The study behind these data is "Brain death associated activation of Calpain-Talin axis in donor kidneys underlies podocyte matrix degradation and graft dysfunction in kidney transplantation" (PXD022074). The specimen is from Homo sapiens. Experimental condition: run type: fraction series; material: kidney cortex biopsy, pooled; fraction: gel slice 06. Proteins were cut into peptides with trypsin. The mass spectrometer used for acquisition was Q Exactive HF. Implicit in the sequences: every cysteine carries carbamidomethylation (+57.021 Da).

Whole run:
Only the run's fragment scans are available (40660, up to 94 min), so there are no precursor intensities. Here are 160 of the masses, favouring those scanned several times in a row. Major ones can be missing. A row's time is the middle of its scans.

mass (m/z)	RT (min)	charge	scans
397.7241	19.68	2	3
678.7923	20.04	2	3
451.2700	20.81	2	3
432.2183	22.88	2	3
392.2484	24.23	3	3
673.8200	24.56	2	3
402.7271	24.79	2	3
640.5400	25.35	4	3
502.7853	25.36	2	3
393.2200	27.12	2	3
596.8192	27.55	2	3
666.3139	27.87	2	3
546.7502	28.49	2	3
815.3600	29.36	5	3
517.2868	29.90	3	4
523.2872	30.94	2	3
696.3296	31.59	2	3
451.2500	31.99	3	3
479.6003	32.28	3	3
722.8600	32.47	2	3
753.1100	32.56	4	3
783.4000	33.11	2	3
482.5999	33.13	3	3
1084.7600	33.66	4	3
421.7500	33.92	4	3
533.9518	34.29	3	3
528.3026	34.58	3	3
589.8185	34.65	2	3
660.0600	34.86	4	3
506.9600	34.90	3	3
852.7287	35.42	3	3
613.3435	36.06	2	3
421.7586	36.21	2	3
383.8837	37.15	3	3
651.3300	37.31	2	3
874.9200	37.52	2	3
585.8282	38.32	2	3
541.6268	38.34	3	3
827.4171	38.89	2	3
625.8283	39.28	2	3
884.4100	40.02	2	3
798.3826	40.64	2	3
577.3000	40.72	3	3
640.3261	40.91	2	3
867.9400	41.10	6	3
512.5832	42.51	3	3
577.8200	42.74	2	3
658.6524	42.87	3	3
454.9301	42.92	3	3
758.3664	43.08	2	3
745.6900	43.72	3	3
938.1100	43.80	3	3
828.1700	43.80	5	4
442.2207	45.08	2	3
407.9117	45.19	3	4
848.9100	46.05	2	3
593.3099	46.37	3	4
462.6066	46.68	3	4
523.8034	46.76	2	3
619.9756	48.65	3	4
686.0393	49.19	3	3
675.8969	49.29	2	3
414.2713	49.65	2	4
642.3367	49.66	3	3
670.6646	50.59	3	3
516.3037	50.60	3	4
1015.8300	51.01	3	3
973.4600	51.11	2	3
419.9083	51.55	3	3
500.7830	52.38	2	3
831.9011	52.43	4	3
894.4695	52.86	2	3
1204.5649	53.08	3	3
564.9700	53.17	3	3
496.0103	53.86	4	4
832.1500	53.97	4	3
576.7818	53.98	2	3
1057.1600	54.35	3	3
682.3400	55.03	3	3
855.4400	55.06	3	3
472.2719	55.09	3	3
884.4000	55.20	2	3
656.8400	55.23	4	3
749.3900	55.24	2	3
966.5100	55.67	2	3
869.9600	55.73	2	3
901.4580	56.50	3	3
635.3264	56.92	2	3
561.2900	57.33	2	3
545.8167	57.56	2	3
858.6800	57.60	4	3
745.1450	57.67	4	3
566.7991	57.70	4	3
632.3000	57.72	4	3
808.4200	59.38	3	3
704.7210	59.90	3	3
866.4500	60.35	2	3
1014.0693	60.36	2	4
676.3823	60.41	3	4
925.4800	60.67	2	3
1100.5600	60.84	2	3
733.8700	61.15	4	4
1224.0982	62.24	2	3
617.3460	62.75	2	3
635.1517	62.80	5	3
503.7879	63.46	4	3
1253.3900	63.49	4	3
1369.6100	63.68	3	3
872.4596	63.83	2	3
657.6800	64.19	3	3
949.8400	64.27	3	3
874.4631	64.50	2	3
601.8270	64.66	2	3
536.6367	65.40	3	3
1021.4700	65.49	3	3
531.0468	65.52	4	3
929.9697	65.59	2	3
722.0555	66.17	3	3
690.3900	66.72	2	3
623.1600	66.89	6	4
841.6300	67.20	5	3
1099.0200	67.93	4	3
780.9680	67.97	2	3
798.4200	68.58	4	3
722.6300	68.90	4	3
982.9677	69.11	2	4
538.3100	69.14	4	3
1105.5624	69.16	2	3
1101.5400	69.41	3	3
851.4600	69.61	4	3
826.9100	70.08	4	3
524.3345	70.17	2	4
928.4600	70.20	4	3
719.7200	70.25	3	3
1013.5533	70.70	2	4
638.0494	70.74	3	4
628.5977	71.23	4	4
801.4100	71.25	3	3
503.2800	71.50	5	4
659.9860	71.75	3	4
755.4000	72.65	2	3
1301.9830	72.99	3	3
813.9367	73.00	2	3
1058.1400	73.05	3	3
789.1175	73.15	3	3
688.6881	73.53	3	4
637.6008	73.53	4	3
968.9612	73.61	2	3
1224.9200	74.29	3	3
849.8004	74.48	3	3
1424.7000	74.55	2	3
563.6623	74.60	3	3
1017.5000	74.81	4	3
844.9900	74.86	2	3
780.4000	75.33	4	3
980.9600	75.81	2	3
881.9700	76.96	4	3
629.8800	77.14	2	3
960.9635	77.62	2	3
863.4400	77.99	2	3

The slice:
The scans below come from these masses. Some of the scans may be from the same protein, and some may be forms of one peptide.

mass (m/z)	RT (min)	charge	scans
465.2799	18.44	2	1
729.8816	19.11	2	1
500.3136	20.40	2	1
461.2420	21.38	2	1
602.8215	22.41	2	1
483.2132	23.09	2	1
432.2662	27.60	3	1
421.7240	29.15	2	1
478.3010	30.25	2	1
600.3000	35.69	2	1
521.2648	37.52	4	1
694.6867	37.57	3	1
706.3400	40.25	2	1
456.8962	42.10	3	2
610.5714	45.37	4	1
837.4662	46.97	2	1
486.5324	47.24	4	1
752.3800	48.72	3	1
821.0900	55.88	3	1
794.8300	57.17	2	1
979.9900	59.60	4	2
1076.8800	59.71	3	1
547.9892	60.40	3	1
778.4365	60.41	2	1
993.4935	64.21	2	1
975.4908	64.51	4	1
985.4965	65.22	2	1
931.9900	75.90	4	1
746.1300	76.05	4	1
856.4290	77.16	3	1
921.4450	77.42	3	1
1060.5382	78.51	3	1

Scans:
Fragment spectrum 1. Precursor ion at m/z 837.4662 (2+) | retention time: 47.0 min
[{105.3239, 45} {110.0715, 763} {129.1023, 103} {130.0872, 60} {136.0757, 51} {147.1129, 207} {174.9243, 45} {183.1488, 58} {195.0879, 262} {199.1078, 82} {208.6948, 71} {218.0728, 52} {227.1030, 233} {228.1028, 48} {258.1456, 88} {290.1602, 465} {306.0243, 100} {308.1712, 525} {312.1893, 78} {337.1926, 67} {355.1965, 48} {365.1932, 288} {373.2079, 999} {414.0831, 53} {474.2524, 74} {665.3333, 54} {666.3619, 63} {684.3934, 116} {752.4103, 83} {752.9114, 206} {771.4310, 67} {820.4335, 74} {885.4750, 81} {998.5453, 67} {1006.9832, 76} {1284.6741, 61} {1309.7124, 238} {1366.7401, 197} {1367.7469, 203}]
Peptide call: GLHGPLTLNSPLTPEK - near certain
Peak assignments:
mz,ion
110.0715,imm. H
129.1023,y1-H2O
130.0872,y1-NH3
147.1129,y1
195.0879,internal HG
199.1078,internal TP
227.1030,internal PE
258.1456,y2-H2O
290.1602,b3-H2O
308.1712,b3
312.1893,internal PLT
355.1965,y3-H2O
365.1932,b4
373.2079,y3
474.2524,y4
684.3934,y6
752.4103,y14 2+
771.4310,y7
885.4750,y8
998.5453,y9
1284.6741,b13-NH3
1309.7124,y12
1366.7401,y13
1367.7469,y13 isotope

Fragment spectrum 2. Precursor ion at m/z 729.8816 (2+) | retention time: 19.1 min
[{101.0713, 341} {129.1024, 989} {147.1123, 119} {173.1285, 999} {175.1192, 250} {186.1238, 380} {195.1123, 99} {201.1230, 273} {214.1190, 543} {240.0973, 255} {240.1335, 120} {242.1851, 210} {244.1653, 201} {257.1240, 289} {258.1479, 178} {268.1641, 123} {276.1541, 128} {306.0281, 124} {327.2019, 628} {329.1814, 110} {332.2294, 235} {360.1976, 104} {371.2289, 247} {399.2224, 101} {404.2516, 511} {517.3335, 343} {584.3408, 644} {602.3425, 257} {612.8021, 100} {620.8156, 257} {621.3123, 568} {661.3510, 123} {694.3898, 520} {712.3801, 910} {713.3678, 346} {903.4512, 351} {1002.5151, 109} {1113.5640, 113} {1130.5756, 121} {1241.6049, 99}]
Peptide call: TVQQVNQEKQEK - near certain
Peak assignments:
mz,ion
101.0713,imm. Q
129.1024,y1-H2O
147.1123,y1
173.1285,a2
201.1230,b2
276.1541,y2
329.1814,b3
620.8156,y10-H2O 2+
621.3123,y10-NH3 2+
661.3510,y5
903.4512,y7
1002.5151,y8
1130.5756,y9
1241.6049,y10-NH3

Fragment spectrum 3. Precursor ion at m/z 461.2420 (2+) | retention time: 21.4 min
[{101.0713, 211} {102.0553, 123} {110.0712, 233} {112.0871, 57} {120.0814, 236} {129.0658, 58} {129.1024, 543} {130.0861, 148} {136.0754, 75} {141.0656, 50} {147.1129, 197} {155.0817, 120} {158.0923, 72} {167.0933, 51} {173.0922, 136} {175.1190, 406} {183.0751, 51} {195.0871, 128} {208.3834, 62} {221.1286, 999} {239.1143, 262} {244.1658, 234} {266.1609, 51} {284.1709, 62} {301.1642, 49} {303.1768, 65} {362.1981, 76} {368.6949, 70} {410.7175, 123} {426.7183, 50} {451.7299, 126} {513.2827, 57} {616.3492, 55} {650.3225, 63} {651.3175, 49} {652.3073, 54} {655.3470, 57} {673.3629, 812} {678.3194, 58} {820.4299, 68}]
Peptide call: TFGSREPK - near certain
Peak assignments:
mz,ion
102.0553,imm. E
112.0871,imm. R-NH3
120.0814,imm. F
129.1024,y1-H2O
130.0861,y1-NH3
147.1129,y1
221.1286,a2
244.1658,y2
301.1642,internal GSR
410.7175,y7 2+
616.3492,y5
650.3225,a6
655.3470,y6-H2O
673.3629,y6
678.3194,b6
820.4299,y7

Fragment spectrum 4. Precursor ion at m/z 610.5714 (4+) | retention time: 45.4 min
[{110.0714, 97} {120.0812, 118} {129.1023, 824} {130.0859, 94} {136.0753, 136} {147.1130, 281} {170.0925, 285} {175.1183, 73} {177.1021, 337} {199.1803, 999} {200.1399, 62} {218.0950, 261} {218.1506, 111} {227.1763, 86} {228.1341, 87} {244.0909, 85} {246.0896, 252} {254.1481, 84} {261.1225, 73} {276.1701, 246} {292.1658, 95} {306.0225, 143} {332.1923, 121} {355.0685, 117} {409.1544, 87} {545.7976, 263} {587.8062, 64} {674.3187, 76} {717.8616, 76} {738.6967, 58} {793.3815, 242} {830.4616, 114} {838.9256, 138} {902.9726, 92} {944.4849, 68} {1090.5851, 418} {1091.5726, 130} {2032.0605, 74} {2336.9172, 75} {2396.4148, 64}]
Peptide call: IINMYKEIDQTPYKQEINAK - very likely
Peak assignments:
mz,ion
129.1023,y1-H2O
130.0859,y1-NH3
136.0753,imm. Y
147.1130,y1
199.1803,a2
200.1399,y2-H2O
218.0950,internal NM-CO
218.1506,y2
227.1763,b2
228.1341,internal IN
244.0909,internal DQ
246.0896,internal NM
261.1225,internal PY
292.1658,internal YK
332.1923,y3
409.1544,internal NMY
545.7976,y9 2+
587.8062,y10-NH3 2+
717.8616,y12 2+
830.4616,y7
838.9256,y14 2+
902.9726,y15 2+
1090.5851,y9

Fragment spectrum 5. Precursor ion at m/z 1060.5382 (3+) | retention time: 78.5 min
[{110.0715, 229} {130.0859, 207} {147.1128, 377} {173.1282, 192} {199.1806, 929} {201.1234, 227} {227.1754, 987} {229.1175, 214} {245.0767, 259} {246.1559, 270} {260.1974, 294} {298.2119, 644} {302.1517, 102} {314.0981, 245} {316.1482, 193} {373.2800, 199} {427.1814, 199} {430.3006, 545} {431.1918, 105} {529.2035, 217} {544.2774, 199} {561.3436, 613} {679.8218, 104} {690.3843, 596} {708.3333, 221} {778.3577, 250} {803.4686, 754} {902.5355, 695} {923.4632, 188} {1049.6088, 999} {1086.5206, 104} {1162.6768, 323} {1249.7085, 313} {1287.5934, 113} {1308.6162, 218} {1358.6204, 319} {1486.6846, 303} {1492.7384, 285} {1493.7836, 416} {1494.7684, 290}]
Peptide call: ILALDMEHYSNAGASLDESLFVIEMGLLK - near certain
Peak assignments:
mz,ion
110.0715,imm. H
130.0859,y1-NH3
147.1128,y1
173.1282,internal SL-CO
199.1806,a2
201.1234,internal SL
227.1754,b2
229.1175,internal LD
245.0767,internal DE
260.1974,y2
298.2119,b3
302.1517,internal MGL
316.1482,internal SLD
373.2800,y3
430.3006,y4
431.1918,internal ALDM
561.3436,y5
679.8218,b12 2+
690.3843,y6
708.3333,b13 2+
778.3577,b15-H2O 2+
803.4686,y7
902.5355,y8
923.4632,b8
1049.6088,y9
1086.5206,b9
1162.6768,y10
1249.7085,y11
1287.5934,b11
1358.6204,b12
1486.6846,b14
1493.7836,y13

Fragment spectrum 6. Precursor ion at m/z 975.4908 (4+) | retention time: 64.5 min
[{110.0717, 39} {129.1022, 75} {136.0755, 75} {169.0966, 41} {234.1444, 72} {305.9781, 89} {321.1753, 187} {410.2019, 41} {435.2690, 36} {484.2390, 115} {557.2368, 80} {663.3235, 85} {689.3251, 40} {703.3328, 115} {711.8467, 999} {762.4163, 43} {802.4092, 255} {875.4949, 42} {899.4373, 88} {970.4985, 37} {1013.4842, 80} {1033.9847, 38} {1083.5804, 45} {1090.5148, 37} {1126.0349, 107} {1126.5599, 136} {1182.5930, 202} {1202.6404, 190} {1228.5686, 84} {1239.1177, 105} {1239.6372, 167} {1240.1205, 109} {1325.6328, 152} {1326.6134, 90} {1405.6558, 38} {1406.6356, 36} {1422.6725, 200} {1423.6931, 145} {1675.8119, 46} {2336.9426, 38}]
Peptide call: GPDQYKIPAICDMPTELHIALLPPSQNSNTLYSSK - very likely
Peak assignments:
mz,ion
110.0717,imm. H
129.1022,y1-H2O
136.0755,imm. Y
169.0966,internal PA
234.1444,y2
321.1753,y3
410.2019,internal PPSQ
435.2690,internal LHIA
484.2390,y4
557.2368,internal PAICD
663.3235,y12 2+
689.3251,b6
703.3328,y13-NH3 2+
711.8467,y13 2+
802.4092,b7
899.4373,y8
970.4985,b9
1013.4842,y9
1033.9847,b18 2+
1083.5804,b10
1090.5148,b19 2+
1126.0349,b20 2+
1182.5930,b21 2+
1228.5686,y11
1239.1177,b22 2+
1325.6328,y12
1405.6558,y13-NH3
1422.6725,y13

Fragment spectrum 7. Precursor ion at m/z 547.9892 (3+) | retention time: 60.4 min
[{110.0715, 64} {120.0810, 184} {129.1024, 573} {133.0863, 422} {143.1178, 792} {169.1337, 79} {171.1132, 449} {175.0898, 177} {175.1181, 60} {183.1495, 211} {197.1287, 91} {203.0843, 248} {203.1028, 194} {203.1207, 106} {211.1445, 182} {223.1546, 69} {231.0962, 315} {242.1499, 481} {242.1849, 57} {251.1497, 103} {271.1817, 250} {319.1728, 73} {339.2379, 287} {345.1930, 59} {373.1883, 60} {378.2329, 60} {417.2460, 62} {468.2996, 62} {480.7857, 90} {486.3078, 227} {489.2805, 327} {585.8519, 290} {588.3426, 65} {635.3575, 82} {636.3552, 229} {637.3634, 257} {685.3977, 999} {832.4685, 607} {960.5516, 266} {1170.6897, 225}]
Peptide call: GLAMVPLKFPVGLGSR - near certain
Peak assignments:
mz,ion
120.0810,imm. F
143.1178,a2
169.1337,internal VP-CO
171.1132,b2
175.0898,internal AM-CO
175.1181,y1
183.1495,internal PL-CO
197.1287,internal VP
203.0843,internal AM
211.1445,internal PL
242.1499,b3
242.1849,internal LK
319.1728,y3
339.2379,internal PLK
345.1930,a4
373.1883,b4
480.7857,y9 2+
486.3078,internal PLKF
489.2805,y5
585.8519,y11 2+
588.3426,y6
685.3977,y7
832.4685,y8
960.5516,y9
1170.6897,y11

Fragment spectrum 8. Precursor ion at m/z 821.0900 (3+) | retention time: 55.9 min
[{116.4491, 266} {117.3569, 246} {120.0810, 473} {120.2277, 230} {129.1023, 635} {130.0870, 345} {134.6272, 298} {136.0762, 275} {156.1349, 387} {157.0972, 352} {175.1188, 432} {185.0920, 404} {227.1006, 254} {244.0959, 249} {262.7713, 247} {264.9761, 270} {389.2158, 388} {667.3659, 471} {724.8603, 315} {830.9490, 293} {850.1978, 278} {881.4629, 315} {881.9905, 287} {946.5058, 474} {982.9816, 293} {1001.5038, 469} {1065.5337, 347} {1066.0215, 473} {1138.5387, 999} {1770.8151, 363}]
Peptide call: SPEQQETVLDGNLIIRYDVDR at M+1 - very likely
Peak assignments:
mz,ion
136.0762,imm. Y
157.0972,a2
175.1188,y1
185.0920,b2
389.2158,y3
667.3659,y11 2+
830.9490,y14 2+
881.4629,y15 2+
1001.5038,y17-NH3 2+
1065.5337,y18-NH3 2+

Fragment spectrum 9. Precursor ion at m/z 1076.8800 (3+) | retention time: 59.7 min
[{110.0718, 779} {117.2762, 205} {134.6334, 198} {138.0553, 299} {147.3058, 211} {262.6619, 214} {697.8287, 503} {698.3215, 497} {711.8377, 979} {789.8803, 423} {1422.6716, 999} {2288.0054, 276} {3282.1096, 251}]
Peptide call: IPAICDM[Oxidation]PTELHIALLPPSQNSNTLYSSK at M+2 - toss-up; or IP[Oxidation]AICDMPTELHIALLPPSQNSNTLYSSK at M+2 - long shot; or IPAICDMP[Oxidation]TELHIALLPPSQNSNTLYSSK at M+2 - long shot
The site of the modification is ambiguous.
Peak assignments, taking the likeliest candidate:
mz,ion
110.0718,imm. H
697.8287,b12 2+
711.8377,y13 2+
789.8803,b14 2+
1422.6716,y13

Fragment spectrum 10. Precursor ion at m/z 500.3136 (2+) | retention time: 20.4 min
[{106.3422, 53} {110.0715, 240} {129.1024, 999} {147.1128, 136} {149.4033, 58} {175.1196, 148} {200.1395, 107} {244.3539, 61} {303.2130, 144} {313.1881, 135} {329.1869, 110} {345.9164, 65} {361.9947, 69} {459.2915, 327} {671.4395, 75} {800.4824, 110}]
Peptide call: AKEVLPSKK - near certain
Peak assignments:
mz,ion
129.1024,y1-H2O
147.1128,y1
200.1395,b2
313.1881,internal PSK
329.1869,b3
459.2915,y4
671.4395,y6
800.4824,y7

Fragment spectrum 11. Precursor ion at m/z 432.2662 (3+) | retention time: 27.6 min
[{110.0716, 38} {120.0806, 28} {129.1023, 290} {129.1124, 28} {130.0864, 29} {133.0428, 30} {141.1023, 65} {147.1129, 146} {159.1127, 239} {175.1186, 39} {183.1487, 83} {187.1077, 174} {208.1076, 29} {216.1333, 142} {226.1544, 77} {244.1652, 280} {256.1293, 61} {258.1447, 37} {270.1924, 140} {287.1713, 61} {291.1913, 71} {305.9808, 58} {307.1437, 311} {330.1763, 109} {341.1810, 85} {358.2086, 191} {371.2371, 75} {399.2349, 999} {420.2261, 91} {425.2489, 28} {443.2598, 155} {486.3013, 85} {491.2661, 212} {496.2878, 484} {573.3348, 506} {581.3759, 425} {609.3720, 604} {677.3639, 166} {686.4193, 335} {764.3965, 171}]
Peptide call: RLEPIISKNPK - near certain
Peak assignments:
mz,ion
129.1023,y1-H2O
129.1124,a1
130.0864,y1-NH3
147.1129,y1
216.1333,internal SK
226.1544,y2-H2O
244.1652,y2
270.1924,b2
287.1713,y5 2+
330.1763,internal SKN
341.1810,y3-NH3
358.2086,y3
371.2371,a3
399.2349,b3
443.2598,internal ISKN
486.3013,y4
496.2878,b4
573.3348,y5
581.3759,a5
609.3720,b5
686.4193,y6

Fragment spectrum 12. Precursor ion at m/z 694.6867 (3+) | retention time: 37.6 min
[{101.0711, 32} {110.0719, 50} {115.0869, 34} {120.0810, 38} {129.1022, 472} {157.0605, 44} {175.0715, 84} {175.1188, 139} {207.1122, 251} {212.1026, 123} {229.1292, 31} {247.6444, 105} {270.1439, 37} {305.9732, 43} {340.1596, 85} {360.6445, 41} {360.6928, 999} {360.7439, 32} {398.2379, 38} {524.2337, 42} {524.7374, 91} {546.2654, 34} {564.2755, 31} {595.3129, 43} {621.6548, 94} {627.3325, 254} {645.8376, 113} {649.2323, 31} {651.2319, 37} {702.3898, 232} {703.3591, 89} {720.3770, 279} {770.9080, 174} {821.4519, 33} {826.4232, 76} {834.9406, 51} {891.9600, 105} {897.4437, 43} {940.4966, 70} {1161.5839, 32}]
Peptide call: SDPNQHLTIIQDPEYRR - near certain
Peak assignments:
mz,ion
101.0711,imm. Q
110.0719,imm. H
175.0715,a2
175.1188,y1
212.1026,internal PN
247.6444,y3 2+
340.1596,internal PNQ
360.6928,y5 2+
546.2654,internal PEYR
595.3129,y9 2+
627.3325,y15 3+
645.8376,y10 2+
702.3898,y11 2+
703.3591,y5-NH3
720.3770,y5
770.9080,y12 2+
826.4232,y13-NH3 2+
834.9406,y13 2+
891.9600,y14 2+
940.4966,y15 2+

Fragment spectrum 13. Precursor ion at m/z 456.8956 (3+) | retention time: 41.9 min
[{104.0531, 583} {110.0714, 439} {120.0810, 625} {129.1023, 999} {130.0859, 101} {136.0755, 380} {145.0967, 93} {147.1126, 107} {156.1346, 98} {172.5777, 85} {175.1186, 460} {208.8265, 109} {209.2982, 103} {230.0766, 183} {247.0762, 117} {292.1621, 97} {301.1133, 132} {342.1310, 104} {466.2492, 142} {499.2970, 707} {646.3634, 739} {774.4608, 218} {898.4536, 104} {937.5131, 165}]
Peptide call: MDNAYKFPNLR - near certain
Peak assignments:
mz,ion
104.0531,imm. M
120.0810,imm. F
136.0755,imm. Y
175.1186,y1
230.0766,internal DN
247.0762,b2
292.1621,internal YK
301.1133,internal DNA
499.2970,y4
646.3634,y5
774.4608,y6
937.5131,y7

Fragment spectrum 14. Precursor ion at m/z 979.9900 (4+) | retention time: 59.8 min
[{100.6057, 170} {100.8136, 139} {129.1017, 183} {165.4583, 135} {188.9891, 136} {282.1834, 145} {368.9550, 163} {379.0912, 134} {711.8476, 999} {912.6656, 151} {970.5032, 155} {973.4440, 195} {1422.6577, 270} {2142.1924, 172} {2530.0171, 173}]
Peptide call: GPDQYKIPAICDM[Oxidation]PTELHIALLPPSQNSNTLYSSK at M+2 - toss-up; or GPDQYKIPAICDMP[Oxidation]TELHIALLPPSQNSNTLYSSK at M+2 - long shot
The site of the modification is ambiguous.
Peak assignments, taking the likeliest candidate:
mz,ion
129.1017,y1-H2O
282.1834,internal IPA
711.8476,y13 2+
970.5032,b9
973.4440,b17 2+
1422.6577,y13

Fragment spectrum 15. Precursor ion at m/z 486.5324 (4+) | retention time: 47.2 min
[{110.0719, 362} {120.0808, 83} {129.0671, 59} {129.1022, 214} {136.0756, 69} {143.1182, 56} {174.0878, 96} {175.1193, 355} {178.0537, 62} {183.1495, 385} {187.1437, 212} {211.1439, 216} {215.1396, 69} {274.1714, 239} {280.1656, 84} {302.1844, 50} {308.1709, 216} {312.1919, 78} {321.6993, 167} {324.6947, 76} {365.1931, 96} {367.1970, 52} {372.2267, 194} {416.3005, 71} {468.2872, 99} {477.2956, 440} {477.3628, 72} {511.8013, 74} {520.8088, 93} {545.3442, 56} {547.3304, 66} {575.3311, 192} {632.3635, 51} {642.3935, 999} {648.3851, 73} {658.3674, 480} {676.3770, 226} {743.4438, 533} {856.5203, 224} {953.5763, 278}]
Compared with scan 1, this peptide measures about 269.18 Da heavier. Shared peaks include scan 1's b3 and b4. Moved by the same mass: scan 1's y1 to 416.3005 (y3 here), y3 to 642.3935 (y5 here), y4 to 743.4438 (y6 here), y6 to 953.5763 (y8 here).
Peptide call: GLHGPLTLNSPLTPEKIR - near certain
Peak assignments:
mz,ion
110.0719,imm. H
143.1182,a2
175.1193,y1
183.1495,internal PL-CO
187.1437,internal LT-CO
211.1439,internal PL
215.1396,internal LT
308.1709,b3
312.1919,internal PLT
321.6993,y5 2+
365.1931,b4
372.2267,y6 2+
416.3005,y3
468.2872,y8-H2O 2+
477.2956,y8 2+
511.8013,y9-H2O 2+
520.8088,y9 2+
545.3442,y4
575.3311,b6
642.3935,y5
648.3851,a7
658.3674,b7-H2O
676.3770,b7
743.4438,y6
856.5203,y7
953.5763,y8

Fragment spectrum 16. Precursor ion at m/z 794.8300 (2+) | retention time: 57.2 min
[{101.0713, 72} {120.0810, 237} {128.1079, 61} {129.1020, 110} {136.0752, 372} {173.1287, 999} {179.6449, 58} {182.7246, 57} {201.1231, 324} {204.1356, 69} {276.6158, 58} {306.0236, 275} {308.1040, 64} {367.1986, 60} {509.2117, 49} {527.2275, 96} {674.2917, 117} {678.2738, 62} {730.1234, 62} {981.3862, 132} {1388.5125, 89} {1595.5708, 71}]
Peptide call: TVEDYFCFCYGK - near certain
Peak assignments:
mz,ion
120.0810,imm. F
129.1020,y1-H2O
136.0752,imm. Y
173.1287,a2
201.1231,b2
204.1356,y2
308.1040,internal FC
367.1986,y3
527.2275,y4
674.2917,y5
981.3862,y7
1388.5125,y10

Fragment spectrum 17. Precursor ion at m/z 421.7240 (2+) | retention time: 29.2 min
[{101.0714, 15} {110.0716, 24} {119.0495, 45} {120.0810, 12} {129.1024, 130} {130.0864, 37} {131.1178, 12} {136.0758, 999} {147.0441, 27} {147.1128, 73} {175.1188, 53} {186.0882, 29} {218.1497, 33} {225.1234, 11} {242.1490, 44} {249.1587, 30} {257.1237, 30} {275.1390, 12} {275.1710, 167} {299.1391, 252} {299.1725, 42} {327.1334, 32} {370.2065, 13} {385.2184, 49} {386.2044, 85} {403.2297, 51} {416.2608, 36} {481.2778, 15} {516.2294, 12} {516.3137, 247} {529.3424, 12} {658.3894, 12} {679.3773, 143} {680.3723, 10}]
Peptide call: YYLQGAK - near certain
Peak assignments:
mz,ion
101.0714,imm. Q
129.1024,y1-H2O
130.0864,y1-NH3
136.0758,imm. Y
147.1128,y1
186.0882,internal QG
218.1497,y2
242.1490,internal LQ
257.1237,internal QGA
275.1710,y3
299.1391,a2
299.1725,internal LQG
327.1334,b2
370.2065,internal LQGA
385.2184,y4-H2O
386.2044,y4-NH3
403.2297,y4
516.3137,y5
679.3773,y6

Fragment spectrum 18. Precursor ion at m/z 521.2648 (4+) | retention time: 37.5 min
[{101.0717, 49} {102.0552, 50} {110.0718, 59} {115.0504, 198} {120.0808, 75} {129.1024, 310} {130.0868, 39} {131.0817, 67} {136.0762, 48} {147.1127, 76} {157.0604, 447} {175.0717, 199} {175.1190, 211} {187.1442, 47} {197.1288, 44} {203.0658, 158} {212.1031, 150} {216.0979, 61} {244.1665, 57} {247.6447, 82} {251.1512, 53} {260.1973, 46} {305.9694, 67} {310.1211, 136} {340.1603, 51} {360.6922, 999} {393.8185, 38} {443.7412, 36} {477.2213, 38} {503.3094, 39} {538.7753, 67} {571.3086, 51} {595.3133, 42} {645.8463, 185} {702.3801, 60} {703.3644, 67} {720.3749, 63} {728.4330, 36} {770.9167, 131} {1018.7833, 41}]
Same neutral mass as scan 12, in a different charge state and at about the same time. Shared peaks include scan 12's y1, y3 2+, y5, y5 2+, y9 2+, y10 2+, y11 2+ and y12 2+.
Peptide call: SDPNQHLTIIQDPEYRR - near certain
Peak assignments:
mz,ion
101.0717,imm. Q
102.0552,imm. E
110.0718,imm. H
136.0762,imm. Y
175.0717,a2
175.1190,y1
203.0658,b2
212.1031,internal PN
247.6447,y3 2+
251.1512,internal HL
340.1603,internal PNQ
360.6922,y5 2+
477.2213,internal PNQH
538.7753,y8 2+
595.3133,y9 2+
645.8463,y10 2+
702.3801,y11 2+
720.3749,y5
770.9167,y12 2+

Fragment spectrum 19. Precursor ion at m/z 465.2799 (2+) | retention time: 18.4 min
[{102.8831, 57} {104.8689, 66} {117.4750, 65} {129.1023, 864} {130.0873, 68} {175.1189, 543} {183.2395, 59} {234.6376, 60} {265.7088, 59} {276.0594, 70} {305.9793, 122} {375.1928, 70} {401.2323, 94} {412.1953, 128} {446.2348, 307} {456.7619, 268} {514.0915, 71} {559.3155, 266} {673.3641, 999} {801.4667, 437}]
Peptide call: KKNIAAER - near certain
Peak assignments:
mz,ion
175.1189,y1
375.1928,y3
401.2323,y7 2+
446.2348,y4
456.7619,precursor-NH3 2+
559.3155,y5
673.3641,y6
801.4667,y7

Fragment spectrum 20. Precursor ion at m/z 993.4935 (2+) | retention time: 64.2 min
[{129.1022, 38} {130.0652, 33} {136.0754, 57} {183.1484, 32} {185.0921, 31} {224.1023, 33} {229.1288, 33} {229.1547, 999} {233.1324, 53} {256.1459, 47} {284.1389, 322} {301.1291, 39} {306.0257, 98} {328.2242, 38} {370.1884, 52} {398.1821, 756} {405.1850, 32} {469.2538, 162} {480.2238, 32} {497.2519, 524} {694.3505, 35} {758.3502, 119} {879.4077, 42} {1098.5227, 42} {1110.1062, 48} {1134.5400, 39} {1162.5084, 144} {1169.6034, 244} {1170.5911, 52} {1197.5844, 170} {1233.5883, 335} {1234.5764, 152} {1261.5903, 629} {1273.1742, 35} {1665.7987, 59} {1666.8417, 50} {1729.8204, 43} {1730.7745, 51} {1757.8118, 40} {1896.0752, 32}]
Peptide call: M[Oxidation]IPRDEPGSYVPWNVPI - very likely
Peak assignments:
mz,ion
136.0754,imm. Y
229.1547,y2
233.1324,a2
256.1459,internal PW-CO
284.1389,internal PW
301.1291,internal WN
328.2242,y3
398.1821,internal PWN
497.2519,b4-NH3
694.3505,b6-CH4SO
758.3502,b6
879.4077,b15 2+
1098.5227,b10-CH4SO
1162.5084,b10
1197.5844,b11-CH4SO
1233.5883,a11
1261.5903,b11
1757.8118,b15

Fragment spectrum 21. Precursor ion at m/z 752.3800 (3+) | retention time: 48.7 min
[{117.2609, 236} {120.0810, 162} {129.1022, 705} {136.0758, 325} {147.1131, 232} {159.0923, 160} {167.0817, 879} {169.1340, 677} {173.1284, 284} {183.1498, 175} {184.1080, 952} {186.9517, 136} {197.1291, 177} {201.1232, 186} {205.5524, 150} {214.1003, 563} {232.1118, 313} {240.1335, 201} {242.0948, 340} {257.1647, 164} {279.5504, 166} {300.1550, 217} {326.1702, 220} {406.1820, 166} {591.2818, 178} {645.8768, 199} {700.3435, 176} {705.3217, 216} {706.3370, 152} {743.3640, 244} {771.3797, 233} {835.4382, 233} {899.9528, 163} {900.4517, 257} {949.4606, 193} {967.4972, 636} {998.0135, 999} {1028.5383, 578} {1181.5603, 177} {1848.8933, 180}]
Peptide call: QMPVEMSRPAVPLLNSNNEK at M+1 - very likely
Peak assignments:
mz,ion
129.1022,y1-H2O
147.1131,y1
232.1118,a2
242.0948,b2-H2O
326.1702,internal PVE
591.2818,y5
700.3435,internal PVEMSR
705.3217,y6
835.4382,y15 2+
899.9528,y16 2+
900.4517,y16 2+ isotope
998.0135,y18 2+
1028.5383,y9

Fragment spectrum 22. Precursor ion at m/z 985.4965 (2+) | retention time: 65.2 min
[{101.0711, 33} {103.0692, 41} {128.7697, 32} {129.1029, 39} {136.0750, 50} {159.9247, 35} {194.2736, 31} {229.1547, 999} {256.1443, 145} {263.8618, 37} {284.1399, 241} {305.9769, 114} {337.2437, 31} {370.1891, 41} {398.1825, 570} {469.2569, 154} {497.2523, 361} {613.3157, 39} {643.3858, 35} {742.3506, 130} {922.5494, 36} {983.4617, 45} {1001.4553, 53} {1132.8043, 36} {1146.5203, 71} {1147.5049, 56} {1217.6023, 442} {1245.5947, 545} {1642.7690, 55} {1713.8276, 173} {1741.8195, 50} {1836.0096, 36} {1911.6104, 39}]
Against scan 20, the neutral mass is about 15.99 Da lighter. Shared peaks include that scan's y2. Shifted by that mass: scan 20's b6 to 742.3506, b10 to 1146.5203, b11 to 1245.5947, b15 to 1741.8195.
Peptide call: MIPRDEPGSYVPWNVPI - very likely
Peak assignments:
mz,ion
136.0750,imm. Y
229.1547,y2
256.1443,internal PW-CO
284.1399,internal PW
398.1825,internal PWN
497.2523,internal VPWN
613.3157,b5
742.3506,b6
983.4617,b9
1146.5203,b10
1217.6023,a11
1245.5947,b11
1642.7690,b14
1741.8195,b15

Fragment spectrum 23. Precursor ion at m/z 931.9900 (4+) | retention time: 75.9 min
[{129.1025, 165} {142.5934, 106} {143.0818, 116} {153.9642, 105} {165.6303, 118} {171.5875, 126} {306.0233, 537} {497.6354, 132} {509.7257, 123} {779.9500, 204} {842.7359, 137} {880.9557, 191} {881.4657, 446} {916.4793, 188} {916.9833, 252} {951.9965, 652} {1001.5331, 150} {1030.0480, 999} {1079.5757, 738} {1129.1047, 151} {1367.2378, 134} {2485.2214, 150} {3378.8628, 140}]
Peptide call: AALEACHKGWGVSVVVGVAASGEEIATRPFQLVTGR at M+2 - toss-up
Peak assignments:
mz,ion
143.0818,b2
880.9557,y16 2+
916.4793,y17 2+
916.9833,y17 2+ isotope
951.9965,y18 2+
1001.5331,y19 2+
1030.0480,y20 2+
1079.5757,y21 2+
1129.1047,y22 2+

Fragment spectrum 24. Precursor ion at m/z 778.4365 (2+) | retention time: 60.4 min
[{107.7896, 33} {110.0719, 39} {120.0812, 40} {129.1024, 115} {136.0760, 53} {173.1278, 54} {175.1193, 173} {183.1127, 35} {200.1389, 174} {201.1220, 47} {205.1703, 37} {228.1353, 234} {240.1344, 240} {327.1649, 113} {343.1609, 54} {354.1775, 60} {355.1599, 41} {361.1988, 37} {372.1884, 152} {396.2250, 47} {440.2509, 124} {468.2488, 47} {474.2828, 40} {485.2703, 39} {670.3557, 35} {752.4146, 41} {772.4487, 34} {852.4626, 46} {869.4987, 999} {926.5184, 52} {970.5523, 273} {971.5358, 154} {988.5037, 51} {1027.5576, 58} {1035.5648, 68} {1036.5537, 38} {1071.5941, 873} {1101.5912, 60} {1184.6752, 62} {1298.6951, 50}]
Peptide call: GSLNITTPGLQIWR - near certain
Peak assignments:
mz,ion
173.1278,internal SL-CO
175.1193,y1
183.1127,internal SL-H2O
200.1389,internal LN-CO
201.1220,internal SL
228.1353,internal LN
240.1344,b3-H2O
354.1775,b4-H2O
355.1599,b4-NH3
361.1988,y2
372.1884,b4
396.2250,internal PGLQ
468.2488,b5-NH3
474.2828,y3
485.2703,b5
772.4487,y6
869.4987,y7
970.5523,y8
1071.5941,y9
1184.6752,y10

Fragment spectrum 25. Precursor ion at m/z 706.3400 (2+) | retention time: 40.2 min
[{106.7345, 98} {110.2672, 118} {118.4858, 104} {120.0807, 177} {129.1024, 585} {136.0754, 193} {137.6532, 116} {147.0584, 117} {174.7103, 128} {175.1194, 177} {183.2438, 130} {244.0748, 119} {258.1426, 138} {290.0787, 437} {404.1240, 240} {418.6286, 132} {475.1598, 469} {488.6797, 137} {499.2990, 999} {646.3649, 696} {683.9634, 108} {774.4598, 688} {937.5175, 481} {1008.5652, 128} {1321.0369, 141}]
Relative to scan 13, this peptide measures about 43.00 Da heavier. Recurring here: that scan's y1, y4, y5, y6 and y7. Shifted by that mass: that scan's b2 to 290.0787.
Peptide call: [Carbamyl]-MDNAYKFPNLR - very likely
Peak assignments:
mz,ion
120.0807,imm. F
136.0754,imm. Y
147.0584,a1
175.1194,y1
290.0787,b2
404.1240,b3
475.1598,b4
499.2990,y4
646.3649,y5
774.4598,y6
937.5175,y7
1008.5652,y8

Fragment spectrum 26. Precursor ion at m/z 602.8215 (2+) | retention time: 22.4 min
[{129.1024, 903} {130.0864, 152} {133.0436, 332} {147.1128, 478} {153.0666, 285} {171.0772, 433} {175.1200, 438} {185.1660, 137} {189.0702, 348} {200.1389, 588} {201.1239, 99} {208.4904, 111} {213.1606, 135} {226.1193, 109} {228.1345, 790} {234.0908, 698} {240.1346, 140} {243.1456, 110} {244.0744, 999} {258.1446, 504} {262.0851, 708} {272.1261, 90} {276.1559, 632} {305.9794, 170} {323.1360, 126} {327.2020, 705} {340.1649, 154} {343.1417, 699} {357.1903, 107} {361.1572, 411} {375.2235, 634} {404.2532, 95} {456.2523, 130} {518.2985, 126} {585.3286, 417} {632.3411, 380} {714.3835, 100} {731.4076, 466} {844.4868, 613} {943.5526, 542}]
Peptide call: CTVIVNNKEK - near certain
Peak assignments:
mz,ion
129.1024,y1-H2O
130.0864,y1-NH3
133.0436,a1
147.1128,y1
185.1660,internal VI-CO
201.1239,internal TV
213.1606,internal VI
234.0908,a2
243.1456,internal NK
244.0744,b2-H2O
258.1446,y2-H2O
262.0851,b2
276.1559,y2
327.2020,internal IVN
343.1417,b3-H2O
357.1903,internal NNK
361.1572,b3
404.2532,y3
518.2985,y4
632.3411,y5
714.3835,y6-NH3
731.4076,y6
844.4868,y7
943.5526,y8

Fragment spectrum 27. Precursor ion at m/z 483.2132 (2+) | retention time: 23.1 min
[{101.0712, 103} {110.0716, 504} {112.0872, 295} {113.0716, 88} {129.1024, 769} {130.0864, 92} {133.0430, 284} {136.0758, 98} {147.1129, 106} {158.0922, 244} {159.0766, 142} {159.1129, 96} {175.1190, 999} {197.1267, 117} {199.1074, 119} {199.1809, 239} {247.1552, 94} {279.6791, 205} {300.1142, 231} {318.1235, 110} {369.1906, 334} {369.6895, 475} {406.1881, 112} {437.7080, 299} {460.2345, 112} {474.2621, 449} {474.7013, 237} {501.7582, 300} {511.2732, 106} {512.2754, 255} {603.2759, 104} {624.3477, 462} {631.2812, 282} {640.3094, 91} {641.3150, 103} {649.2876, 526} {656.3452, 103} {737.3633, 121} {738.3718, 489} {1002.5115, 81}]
Peptide call: CRGWACR - very likely
Peak assignments:
mz,ion
112.0872,imm. R-NH3
133.0430,a1
158.0922,y1-NH3
175.1190,y1
300.1142,b2-NH3
318.1235,y2-NH3
406.1881,y3
474.7013,precursor-NH3 2+
631.2812,b5
649.2876,y5

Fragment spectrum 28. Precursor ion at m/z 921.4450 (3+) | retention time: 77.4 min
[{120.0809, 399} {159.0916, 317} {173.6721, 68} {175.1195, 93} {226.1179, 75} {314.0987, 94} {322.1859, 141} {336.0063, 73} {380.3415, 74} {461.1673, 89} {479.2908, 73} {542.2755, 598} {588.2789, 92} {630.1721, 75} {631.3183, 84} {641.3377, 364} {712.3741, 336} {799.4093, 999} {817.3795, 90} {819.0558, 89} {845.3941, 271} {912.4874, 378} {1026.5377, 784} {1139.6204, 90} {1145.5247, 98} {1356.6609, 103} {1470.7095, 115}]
Peptide call: GTWKDWAQTAFDESINLSAVGYFR - near certain
Peak assignments:
mz,ion
120.0809,imm. F
159.0916,imm. W
175.1195,y1
322.1859,y2
542.2755,y4
588.2789,b5
641.3377,y5
712.3741,y6
799.4093,y7
845.3941,b7
912.4874,y8
1026.5377,y9
1139.6204,y10
1145.5247,b10
1470.7095,y13

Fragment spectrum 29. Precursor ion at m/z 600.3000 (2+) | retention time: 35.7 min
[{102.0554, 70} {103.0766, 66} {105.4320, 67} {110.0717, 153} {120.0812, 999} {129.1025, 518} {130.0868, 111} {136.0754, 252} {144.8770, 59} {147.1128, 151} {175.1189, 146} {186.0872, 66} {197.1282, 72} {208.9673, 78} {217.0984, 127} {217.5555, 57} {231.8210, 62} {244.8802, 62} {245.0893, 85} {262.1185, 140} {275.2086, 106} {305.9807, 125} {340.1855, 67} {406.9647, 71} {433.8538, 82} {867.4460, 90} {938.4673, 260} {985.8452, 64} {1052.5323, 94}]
Peptide call: FNAENYWKK - very likely
Peak assignments:
mz,ion
102.0554,imm. E
120.0812,imm. F
129.1025,y1-H2O
130.0868,y1-NH3
136.0754,imm. Y
147.1128,y1
186.0872,internal NA
245.0893,b2-NH3
262.1185,b2
275.2086,y2
867.4460,y6
938.4673,y7
1052.5323,y8

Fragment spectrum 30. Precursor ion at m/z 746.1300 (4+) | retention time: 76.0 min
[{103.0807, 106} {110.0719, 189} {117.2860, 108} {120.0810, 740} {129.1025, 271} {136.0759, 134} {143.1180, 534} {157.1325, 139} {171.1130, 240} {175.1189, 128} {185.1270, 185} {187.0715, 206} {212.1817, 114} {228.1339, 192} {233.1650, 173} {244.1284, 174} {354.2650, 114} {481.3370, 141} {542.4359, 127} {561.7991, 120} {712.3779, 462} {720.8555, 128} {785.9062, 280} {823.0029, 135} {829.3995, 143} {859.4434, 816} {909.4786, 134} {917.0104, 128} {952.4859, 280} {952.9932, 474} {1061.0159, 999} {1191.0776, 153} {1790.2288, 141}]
Peptide call: GLGESGVFLGCSVFFAIHDAVSAARQER at M+1 - very likely
Peak assignments:
mz,ion
110.0719,imm. H
120.0810,imm. F
143.1180,a2
157.1325,internal AI-CO
171.1130,b2
175.1189,y1
185.1270,internal AI
187.0715,internal GE
228.1339,b3
244.1284,internal SGV
712.3779,y13 2+
785.9062,y14 2+
859.4434,y15 2+
952.4859,y17 2+
952.9932,y17 2+ isotope
1061.0159,y19 2+
1191.0776,y21 2+

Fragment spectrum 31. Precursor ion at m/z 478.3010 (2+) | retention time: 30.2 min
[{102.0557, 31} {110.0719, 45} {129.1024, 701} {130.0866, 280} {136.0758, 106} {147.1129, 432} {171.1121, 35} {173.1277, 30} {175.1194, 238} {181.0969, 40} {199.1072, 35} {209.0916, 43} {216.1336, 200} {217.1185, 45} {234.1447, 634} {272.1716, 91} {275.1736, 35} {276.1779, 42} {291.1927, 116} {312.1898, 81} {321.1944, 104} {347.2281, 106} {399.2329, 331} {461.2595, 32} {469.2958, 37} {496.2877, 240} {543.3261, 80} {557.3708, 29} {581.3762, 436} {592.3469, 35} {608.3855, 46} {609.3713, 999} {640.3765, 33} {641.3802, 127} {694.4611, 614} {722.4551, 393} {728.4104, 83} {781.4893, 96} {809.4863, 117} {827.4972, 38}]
Against scan 11, this peptide measures about 339.19 Da lighter. The peaks in common include that scan's b3, b4, b5 and y1. Shifted by that mass: scan 11's y5 to 234.1447 (y2 here), y6 to 347.2281 (y3 here).
Peptide call: RLEPIISK - near certain
Peak assignments:
mz,ion
102.0557,imm. E
129.1024,y1-H2O
130.0866,y1-NH3
147.1129,y1
216.1336,y2-H2O
217.1185,y2-NH3
234.1447,y2
347.2281,y3
399.2329,b3
469.2958,precursor-H2O 2+
496.2877,b4
557.3708,y5
581.3762,a5
592.3469,b5-NH3
609.3713,b5
694.4611,a6
722.4551,b6
781.4893,a7
809.4863,b7

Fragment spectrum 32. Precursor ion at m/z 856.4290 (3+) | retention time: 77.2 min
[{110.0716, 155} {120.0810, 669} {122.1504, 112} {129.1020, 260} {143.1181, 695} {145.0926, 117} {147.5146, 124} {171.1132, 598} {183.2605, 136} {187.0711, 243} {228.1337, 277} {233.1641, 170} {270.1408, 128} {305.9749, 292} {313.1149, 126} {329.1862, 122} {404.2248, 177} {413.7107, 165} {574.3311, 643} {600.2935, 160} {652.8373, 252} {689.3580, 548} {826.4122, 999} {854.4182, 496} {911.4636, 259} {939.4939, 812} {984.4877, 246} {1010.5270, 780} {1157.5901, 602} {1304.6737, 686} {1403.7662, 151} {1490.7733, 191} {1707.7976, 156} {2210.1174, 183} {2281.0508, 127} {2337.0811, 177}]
Peptide call: GLGESGVFLGCSVFFAIHDAVSAAR - near certain
Peak assignments:
mz,ion
110.0716,imm. H
120.0810,imm. F
143.1181,a2
171.1132,b2
187.0711,internal GE
228.1337,b3
404.2248,y4
413.7107,y8 2+
574.3311,y6
600.2935,b7
652.8373,y12 2+
689.3580,y7
826.4122,y8
854.4182,y16 2+
939.4939,y9
984.4877,y18 2+
1010.5270,y10
1157.5901,y11
1304.6737,y12
1403.7662,y13
1490.7733,y14
1707.7976,y16

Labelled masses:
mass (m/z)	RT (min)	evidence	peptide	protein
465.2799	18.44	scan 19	KKNIAAER	SMC1A (or a close relative)
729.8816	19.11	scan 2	TVQQVNQEKQEK	RAD50
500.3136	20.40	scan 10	AKEVLPSKK	FHOD1
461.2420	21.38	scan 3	TFGSREPK	TNS3
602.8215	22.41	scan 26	CTVIVNNKEK	PECAM1
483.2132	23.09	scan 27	CRGWACR	AOX1
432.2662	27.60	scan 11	RLEPIISKNPK	AOX1
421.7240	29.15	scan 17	YYLQGAK	ITIH4
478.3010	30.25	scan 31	RLEPIISK	AOX1
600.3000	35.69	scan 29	FNAENYWKK	AOX1
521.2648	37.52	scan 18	SDPNQHLTIIQDPEYRR	AGL
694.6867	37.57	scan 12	SDPNQHLTIIQDPEYRR	AGL
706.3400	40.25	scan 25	[Carbamyl]-MDNAYKFPNLR	AOX1
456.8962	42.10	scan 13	MDNAYKFPNLR	AOX1
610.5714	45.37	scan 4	IINMYKEIDQTPYKQEINAK	AOX1
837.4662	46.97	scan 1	GLHGPLTLNSPLTPEK	AOX1
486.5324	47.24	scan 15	GLHGPLTLNSPLTPEKIR	AOX1
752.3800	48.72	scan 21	QMPVEMSRPAVPLLNSNNEK at M+1	PECAM1
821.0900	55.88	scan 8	SPEQQETVLDGNLIIRYDVDR at M+1	ITIH4
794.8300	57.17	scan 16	TVEDYFCFCYGK	GTF2I
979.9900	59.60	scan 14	GPDQYKIPAICDM[Oxidation]PTELHIALLPPSQNSNTLYSSK at M+2 (uncertain)	AOX1, if the peptide is right
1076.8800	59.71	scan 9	IPAICDM[Oxidation]PTELHIALLPPSQNSNTLYSSK at M+2 (only a guess)	AOX1, if the peptide is right
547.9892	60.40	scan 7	GLAMVPLKFPVGLGSR	AOX1
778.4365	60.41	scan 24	GSLNITTPGLQIWR	VIL1
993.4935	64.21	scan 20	M[Oxidation]IPRDEPGSYVPWNVPI	AOX1
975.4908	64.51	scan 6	GPDQYKIPAICDMPTELHIALLPPSQNSNTLYSSK	AOX1
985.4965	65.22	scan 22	MIPRDEPGSYVPWNVPI	AOX1
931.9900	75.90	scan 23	AALEACHKGWGVSVVVGVAASGEEIATRPFQLVTGR at M+2 (uncertain)	ADH5, if the peptide is right
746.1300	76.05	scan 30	GLGESGVFLGCSVFFAIHDAVSAARQER at M+1	AOX1
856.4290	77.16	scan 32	GLGESGVFLGCSVFFAIHDAVSAAR	AOX1
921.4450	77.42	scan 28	GTWKDWAQTAFDESINLSAVGYFR	AOX1
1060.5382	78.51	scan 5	ILALDMEHYSNAGASLDESLFVIEMGLLK	AOX1

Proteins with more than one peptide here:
- Scans 1, 4, 5, 6, 7, 11, 13, 15, 20, 22, 25, 27, 28, 29, 30, 31 and 32: 15 peptides of Aldehyde oxidase (AOX1, Q06278). These scans cover residues 865-911, 952-971, 996-1004, 1006-1021, 1109-1143, 1232-1312 and 1322-1338 of its 1338 residues. Scans 9 and 14 may belong here too.
- Scans 8 and 17: 2 peptides of Inter-alpha-trypsin inhibitor heavy chain H4 (ITIH4, Q14624). These scans cover residues 225-245 and 627-633 of its 930 residues.
- Scans 21 and 26: 2 peptides of Platelet endothelial cell adhesion molecule (PECAM1, P16284). These scans cover residues 109-118 and 632-651 of its 738 residues.